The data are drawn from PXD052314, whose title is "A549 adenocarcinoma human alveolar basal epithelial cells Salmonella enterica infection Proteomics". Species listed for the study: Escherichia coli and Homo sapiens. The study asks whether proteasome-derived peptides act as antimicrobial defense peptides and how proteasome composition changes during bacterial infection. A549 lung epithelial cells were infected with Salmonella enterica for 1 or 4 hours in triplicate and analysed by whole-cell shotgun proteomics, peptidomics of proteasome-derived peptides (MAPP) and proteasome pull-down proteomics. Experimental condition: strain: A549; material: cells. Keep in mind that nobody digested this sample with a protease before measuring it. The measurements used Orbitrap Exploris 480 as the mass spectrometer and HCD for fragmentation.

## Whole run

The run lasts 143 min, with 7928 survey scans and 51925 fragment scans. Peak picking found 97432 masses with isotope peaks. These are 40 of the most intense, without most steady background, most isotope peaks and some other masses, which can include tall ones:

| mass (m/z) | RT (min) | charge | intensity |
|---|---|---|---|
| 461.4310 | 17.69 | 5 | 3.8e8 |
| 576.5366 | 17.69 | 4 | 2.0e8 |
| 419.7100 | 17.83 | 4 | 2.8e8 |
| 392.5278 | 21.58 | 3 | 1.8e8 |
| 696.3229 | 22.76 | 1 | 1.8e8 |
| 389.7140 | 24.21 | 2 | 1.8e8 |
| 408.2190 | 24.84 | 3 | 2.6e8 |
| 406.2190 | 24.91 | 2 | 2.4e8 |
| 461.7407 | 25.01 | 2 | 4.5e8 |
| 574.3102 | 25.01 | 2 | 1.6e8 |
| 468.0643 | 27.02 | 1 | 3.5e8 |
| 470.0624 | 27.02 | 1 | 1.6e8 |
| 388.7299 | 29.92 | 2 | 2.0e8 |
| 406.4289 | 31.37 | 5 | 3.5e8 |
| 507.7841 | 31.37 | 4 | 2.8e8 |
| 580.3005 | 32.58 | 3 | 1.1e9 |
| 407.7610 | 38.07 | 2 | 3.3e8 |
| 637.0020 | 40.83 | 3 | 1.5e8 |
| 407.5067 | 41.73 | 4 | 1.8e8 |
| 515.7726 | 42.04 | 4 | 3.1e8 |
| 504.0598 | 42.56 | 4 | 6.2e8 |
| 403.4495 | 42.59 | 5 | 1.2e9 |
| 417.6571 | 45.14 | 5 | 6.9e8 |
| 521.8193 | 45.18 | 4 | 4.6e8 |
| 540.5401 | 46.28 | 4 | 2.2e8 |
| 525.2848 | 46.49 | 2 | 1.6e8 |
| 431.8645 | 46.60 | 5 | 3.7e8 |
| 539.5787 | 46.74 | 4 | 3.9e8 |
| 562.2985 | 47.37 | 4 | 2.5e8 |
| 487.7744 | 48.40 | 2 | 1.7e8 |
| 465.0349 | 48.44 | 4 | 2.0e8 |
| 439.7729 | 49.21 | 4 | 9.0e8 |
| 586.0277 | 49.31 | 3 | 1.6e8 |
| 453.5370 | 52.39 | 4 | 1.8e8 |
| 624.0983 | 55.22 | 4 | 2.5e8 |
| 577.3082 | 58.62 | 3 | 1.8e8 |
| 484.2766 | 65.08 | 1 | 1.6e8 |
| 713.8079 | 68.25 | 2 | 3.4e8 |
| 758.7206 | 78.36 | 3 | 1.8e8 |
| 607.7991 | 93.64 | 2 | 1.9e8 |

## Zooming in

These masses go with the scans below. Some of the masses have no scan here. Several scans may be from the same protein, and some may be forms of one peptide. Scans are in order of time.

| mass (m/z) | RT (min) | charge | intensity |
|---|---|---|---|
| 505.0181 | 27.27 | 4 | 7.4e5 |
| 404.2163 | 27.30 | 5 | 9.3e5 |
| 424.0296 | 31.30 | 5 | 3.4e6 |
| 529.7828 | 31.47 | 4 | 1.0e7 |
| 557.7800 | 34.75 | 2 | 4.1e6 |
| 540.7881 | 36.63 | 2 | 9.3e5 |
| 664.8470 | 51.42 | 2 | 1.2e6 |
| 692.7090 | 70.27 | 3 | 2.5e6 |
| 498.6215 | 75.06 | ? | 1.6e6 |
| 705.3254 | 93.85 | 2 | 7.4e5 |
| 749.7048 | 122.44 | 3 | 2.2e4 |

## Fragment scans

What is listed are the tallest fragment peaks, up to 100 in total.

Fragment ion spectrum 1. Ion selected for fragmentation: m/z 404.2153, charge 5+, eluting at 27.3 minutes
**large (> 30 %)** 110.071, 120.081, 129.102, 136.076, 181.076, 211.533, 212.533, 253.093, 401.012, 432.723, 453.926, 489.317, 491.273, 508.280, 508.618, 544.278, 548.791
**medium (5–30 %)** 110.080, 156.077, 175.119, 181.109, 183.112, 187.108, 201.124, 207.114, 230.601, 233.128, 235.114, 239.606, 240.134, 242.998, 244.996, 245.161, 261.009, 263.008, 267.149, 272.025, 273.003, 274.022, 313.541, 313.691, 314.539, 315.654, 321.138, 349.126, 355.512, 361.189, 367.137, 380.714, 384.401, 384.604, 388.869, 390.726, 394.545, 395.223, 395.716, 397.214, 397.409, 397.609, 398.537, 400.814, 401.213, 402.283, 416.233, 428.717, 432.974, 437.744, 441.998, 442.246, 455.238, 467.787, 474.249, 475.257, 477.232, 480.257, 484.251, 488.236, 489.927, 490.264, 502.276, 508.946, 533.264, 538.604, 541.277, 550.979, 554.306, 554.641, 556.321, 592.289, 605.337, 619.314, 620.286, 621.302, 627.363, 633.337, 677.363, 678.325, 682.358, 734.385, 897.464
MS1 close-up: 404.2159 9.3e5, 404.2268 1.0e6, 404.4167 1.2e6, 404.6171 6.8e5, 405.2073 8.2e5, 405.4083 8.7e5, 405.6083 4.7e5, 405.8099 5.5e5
Proposed sequence: HDNKYIRYFPGHSKRV
Conf.: almost certain, 99%
Peaks accounted for: 110.071: imm. H, 120.081: imm. F, 136.076: imm. Y, 239.606: b4-NH3^2, 245.161: y4^2, 253.093: b2, 313.691: y5^2, 321.138: b5-NH3^2, 349.126: b3-H2O, 367.137: b3, 390.726: y7^2, 400.814: p-NH3^5, 401.012: p-NH3^5 iso1, 401.213: p-NH3^5 iso2, 402.283: y3, 416.233: y10^3, 453.926: y11^3, 455.238: b7-H2O^2, 489.317: y4, 508.280: y12^3, 508.618: y12^3 iso1, 550.979: y13^3, 619.314: b9^2

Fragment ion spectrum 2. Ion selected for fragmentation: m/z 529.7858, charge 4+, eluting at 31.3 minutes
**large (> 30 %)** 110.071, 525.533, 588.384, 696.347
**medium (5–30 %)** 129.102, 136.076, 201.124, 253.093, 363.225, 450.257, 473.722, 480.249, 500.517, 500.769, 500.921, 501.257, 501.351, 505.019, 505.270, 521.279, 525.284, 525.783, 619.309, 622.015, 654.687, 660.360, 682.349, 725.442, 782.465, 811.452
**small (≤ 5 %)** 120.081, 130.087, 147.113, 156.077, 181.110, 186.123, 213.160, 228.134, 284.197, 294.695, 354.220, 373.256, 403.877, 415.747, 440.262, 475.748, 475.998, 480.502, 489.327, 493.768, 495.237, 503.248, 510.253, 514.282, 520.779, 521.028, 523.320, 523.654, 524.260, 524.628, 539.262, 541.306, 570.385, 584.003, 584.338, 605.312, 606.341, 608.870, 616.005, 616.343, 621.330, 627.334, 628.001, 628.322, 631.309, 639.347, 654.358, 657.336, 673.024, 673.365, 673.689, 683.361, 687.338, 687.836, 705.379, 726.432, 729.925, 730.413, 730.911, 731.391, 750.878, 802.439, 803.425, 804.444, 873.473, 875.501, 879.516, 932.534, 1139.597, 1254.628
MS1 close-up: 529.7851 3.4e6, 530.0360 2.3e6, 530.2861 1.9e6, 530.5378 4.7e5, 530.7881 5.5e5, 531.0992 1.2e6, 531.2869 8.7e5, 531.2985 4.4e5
Against scan 1, the neutral mass is about 99.07 Da heavier. The peaks in common include that scan's b2 and b9^2. Shifted by that mass, divided by the ion's charge: scan 1's y3 to 501.351 (y4 here), y4 to 588.384 (y5 here), y4^2 to 294.695 (y5^2 here), y5^2 to 363.225 (y6^2 here), y7^2 to 440.262 (y8^2 here).
Proposed sequence: HDNKYIRYFPGHSKRVV
Conf.: almost certain, 99%
Peaks accounted for: 110.071: imm. H, 120.081: imm. F, 136.076: imm. Y, 253.093: b2, 294.695: y5^2, 354.220: y6-H2O^2, 363.225: y6^2, 373.256: y3, 440.262: y8^2, 495.237: b4, 501.351: y4, 510.253: b12^3, 525.284: p-H2O^4, 525.533: p-NH3^4, 525.783: p-NH3^4 iso1, 539.262: b13^3, 541.306: y13^3, 584.003: y14^3, 584.338: y14^3 iso1, 588.384: y5, 619.309: b9^2, 622.015: y15^3, 660.360: y16^3, 687.338: b11-H2O^2, 687.836: b11-NH3^2, 696.347: b11^2, 725.442: y6, 729.925: y12^2, 782.465: y7, 811.452: y13^2, 875.501: y14^2, 879.516: y8

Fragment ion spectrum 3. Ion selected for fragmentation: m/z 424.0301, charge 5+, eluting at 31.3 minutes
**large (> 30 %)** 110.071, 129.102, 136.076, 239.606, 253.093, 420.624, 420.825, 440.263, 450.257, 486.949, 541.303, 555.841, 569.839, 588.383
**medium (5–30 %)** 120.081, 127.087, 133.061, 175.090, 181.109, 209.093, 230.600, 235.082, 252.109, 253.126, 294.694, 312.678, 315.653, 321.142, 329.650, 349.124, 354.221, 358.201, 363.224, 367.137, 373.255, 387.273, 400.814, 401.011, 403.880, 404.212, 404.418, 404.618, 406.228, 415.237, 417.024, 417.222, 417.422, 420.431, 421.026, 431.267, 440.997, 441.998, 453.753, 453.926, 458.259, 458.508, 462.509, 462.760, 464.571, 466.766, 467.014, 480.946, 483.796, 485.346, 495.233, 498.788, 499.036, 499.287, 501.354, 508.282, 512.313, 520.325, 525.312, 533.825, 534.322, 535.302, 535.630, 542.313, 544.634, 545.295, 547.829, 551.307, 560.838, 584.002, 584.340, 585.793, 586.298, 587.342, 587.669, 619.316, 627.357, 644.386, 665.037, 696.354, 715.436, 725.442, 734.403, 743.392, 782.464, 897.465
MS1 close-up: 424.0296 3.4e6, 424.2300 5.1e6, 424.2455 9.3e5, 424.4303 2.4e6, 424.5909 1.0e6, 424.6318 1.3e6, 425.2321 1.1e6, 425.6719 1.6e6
Same neutral mass as scan 2, at another charge and at about the same time. Recurring here: that scan's y5, y5^2, y6, y6^2, y7, y8^2, y13^3 and y14^3.
Proposed sequence: HDNKYIRYFPGHSKRVV
Conf.: almost certain, 99%
Peaks accounted for: 110.071: imm. H, 120.081: imm. F, 136.076: imm. Y, 235.082: b2-H2O, 239.606: b4-NH3^2, 253.093: b2, 294.694: y5^2, 321.142: b5-NH3^2, 329.650: b5^2, 349.124: b3-H2O, 354.221: y6-H2O^2, 363.224: y6^2, 367.137: b3, 373.255: y3, 420.431: p-H2O^5, 420.624: p-NH3^5, 420.825: p-NH3^5 iso1, 421.026: p-NH3^5 iso2, 440.263: y8^2, 464.571: b11^3, 486.949: y12^3, 495.233: b4, 501.354: y4, 541.303: y13^3, 584.002: y14^3, 584.340: y14^3 iso1, 588.383: y5, 619.316: b9^2, 696.354: b11^2, 725.442: y6, 782.464: y7

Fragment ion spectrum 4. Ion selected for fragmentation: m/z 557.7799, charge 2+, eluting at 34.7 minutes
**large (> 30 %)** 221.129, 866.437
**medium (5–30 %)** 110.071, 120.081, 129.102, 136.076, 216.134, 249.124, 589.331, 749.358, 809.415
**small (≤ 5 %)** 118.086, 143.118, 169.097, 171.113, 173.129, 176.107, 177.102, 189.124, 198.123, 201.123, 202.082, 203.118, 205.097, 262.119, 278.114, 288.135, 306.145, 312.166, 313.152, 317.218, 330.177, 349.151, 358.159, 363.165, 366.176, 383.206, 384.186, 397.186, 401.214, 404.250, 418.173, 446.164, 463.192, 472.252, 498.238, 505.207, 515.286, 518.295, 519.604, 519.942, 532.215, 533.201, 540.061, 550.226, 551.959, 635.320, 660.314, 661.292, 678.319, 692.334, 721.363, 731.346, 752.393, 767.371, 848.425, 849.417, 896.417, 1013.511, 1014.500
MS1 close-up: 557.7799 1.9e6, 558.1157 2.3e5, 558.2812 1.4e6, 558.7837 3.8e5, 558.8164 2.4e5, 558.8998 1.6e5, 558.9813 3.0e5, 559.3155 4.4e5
Proposed sequence: TFGGYANSKAV
Conf.: almost certain, 99%
Peaks accounted for: 118.086: y1, 120.081: imm. F, 136.076: imm. Y, 171.113: y2-H2O, 177.102: int(FG-CO), 189.124: y2, 198.123: int(SK-H2O), 202.082: int(NS), 205.097: int(FG), 216.134: int(SK), 221.129: a2, 249.124: b2, 262.119: int(FGG), 278.114: int(GGY), 288.135: b3-H2O, 306.145: b3, 312.166: int(NSK-H2O), 317.218: y3, 330.177: int(NSK), 349.151: int(YAN), 363.165: b4, 401.214: int(ANSK), 404.250: y4, 518.295: y5, 589.331: y6, 752.393: y7, 809.415: y8, 848.425: y9-H2O, 849.417: y9-NH3, 866.437: y9, 1013.511: y10

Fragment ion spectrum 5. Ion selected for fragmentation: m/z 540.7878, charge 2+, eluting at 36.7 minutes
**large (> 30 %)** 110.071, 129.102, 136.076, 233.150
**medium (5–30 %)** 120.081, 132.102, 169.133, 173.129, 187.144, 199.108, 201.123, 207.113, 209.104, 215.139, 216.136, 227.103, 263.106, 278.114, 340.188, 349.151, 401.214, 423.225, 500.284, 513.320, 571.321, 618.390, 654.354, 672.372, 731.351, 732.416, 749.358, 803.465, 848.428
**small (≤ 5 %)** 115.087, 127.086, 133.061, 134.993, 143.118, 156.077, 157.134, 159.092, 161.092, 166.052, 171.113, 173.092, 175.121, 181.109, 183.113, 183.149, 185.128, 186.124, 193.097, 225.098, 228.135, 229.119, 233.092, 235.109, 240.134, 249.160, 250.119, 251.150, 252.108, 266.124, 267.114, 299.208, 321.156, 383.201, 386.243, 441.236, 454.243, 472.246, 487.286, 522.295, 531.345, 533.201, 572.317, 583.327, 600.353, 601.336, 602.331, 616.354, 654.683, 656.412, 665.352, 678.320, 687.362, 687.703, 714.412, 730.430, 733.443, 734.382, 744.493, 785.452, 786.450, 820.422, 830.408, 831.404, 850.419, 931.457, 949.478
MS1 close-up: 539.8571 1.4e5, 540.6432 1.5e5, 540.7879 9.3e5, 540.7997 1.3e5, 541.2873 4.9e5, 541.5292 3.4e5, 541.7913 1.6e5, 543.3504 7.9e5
Proposed sequence: GGYANSKAVTL
Conf.: almost certain, 99%
Peaks accounted for: 132.102: y1, 136.076: imm. Y, 215.139: y2-H2O, 233.150: y2, 250.119: a3, 278.114: b3, 299.208: int(KAV), 321.156: a4, 349.151: b4, 386.243: int(SKAV), 401.214: int(ANSK), 531.345: y5, 533.201: b6-NH3, 618.390: y6, 678.320: b7, 714.412: y7-H2O, 731.351: b8-H2O, 749.358: b8, 785.452: y8-H2O, 803.465: y8, 830.408: b9-H2O, 831.404: b9-NH3, 848.428: b9, 931.457: b10-H2O, 949.478: b10

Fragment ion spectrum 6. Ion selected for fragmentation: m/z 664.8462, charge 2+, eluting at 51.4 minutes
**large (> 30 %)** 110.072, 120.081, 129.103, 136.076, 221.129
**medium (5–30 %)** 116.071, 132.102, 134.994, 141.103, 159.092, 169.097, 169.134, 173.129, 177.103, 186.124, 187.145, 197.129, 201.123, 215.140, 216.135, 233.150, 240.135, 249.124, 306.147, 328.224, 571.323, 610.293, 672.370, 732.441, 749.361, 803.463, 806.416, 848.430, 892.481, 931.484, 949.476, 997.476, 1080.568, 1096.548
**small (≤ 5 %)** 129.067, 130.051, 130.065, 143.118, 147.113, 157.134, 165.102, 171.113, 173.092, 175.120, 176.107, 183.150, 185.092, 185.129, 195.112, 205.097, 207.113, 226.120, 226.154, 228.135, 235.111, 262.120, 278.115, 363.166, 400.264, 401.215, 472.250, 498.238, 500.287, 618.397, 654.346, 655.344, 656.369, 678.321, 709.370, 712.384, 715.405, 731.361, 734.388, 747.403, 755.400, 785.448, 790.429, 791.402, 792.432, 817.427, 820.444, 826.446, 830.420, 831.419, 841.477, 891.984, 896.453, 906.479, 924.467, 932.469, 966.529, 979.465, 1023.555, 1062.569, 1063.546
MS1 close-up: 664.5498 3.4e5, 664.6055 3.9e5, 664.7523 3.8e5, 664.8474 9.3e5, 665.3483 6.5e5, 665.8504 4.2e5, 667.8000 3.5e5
Relative to scan 4, the neutral mass is about 214.13 Da heavier. Recurring here: scan 4's b2, b3 and b4. Shifted by that mass: scan 4's y6 to 803.463 (y8 here), y7 to 966.529 (y9 here), y8 to 1023.555 (y10 here), y9 to 1080.568 (y11 here).
Proposed sequence: TFGGYANSKAVTL
Conf.: almost certain, 99%
Peaks accounted for: 120.081: imm. F, 132.102: y1, 136.076: imm. Y, 215.140: y2-H2O, 221.129: a2, 233.150: y2, 249.124: b2, 262.120: int(FGG), 278.115: int(GGY), 306.147: b3, 363.166: b4, 401.215: int(ANSK), 715.405: y7-NH3, 785.448: y8-H2O, 803.463: y8, 966.529: y9, 979.465: b10-H2O, 997.476: b10, 1023.555: y10, 1062.569: y11-H2O, 1063.546: y11-NH3, 1080.568: y11, 1096.548: b11

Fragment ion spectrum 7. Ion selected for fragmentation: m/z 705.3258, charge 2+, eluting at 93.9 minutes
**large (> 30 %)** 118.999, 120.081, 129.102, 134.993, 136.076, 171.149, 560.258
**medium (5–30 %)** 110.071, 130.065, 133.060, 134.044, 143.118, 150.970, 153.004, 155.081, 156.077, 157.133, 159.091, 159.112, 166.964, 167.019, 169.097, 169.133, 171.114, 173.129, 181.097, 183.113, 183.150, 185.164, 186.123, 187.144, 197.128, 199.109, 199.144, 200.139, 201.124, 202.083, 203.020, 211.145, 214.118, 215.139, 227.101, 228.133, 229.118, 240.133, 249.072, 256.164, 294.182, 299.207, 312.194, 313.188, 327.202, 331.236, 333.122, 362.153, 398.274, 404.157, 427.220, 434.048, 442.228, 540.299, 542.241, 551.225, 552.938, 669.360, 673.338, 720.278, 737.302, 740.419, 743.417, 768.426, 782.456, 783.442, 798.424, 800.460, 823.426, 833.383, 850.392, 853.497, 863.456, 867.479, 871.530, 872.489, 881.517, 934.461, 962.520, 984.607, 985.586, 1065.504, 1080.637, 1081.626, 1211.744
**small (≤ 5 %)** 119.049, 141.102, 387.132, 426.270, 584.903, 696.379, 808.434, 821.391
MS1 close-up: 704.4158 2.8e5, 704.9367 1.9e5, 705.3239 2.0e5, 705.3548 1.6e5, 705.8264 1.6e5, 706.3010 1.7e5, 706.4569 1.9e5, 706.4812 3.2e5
Proposed sequence: SNMAFWLPTIDD
Conf.: almost certain, 99%
Peaks accounted for: 120.081: imm. F, 134.044: y1, 159.091: imm. W, 202.083: b2, 249.072: y2, 333.122: b3, 362.153: y3, 387.132: b4-NH3, 404.157: b4, 427.220: int(PTID), 542.241: y5-H2O, 551.225: b5, 560.258: y5, 673.338: y6, 720.278: b6-NH3, 737.302: b6, 850.392: b7

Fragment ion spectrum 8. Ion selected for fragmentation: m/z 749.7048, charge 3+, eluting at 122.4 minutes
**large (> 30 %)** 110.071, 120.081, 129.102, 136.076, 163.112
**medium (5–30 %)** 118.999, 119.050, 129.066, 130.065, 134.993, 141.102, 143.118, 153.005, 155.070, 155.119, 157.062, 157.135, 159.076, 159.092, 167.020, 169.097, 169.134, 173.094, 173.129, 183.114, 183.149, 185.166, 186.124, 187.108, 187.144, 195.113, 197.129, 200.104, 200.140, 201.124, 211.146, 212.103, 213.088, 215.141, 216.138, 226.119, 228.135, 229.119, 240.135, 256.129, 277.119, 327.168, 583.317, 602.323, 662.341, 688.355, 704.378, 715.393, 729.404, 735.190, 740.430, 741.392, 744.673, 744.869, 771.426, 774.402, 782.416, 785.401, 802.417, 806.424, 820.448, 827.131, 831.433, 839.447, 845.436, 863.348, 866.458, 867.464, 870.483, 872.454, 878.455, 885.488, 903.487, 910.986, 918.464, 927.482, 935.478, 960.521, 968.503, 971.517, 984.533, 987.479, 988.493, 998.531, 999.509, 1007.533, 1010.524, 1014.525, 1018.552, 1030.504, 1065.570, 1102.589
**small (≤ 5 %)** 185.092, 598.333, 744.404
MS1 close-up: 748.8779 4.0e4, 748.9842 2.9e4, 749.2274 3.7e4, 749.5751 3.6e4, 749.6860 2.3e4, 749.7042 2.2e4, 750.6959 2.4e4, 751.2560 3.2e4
Proposed sequence: unidentified

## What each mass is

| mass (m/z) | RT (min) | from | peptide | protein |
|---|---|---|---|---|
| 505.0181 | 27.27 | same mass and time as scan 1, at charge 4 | HDNKYIRYFPGHSKRV | WDR82 |
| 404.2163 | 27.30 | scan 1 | HDNKYIRYFPGHSKRV | WDR82 |
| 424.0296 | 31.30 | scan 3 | HDNKYIRYFPGHSKRVV | WDR82 |
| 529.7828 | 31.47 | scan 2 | HDNKYIRYFPGHSKRVV | WDR82 |
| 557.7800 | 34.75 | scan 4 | TFGGYANSKAV | WDR82 |
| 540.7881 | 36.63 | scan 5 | GGYANSKAVTL | WDR82 |
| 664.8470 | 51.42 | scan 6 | TFGGYANSKAVTL | WDR82 |
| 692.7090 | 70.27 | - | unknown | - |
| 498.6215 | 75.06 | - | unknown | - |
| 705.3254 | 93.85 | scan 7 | SNMAFWLPTIDD | WDR82 |
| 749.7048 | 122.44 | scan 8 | unknown | - |

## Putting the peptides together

- Scans 1, 2, 3, 4, 5, 6 and 7: 6 peptides of WD repeat-containing protein 82 (WDR82, Q6UXN9). These scans cover residues 95-111, 231-243 and 302-313 of its 313 residues.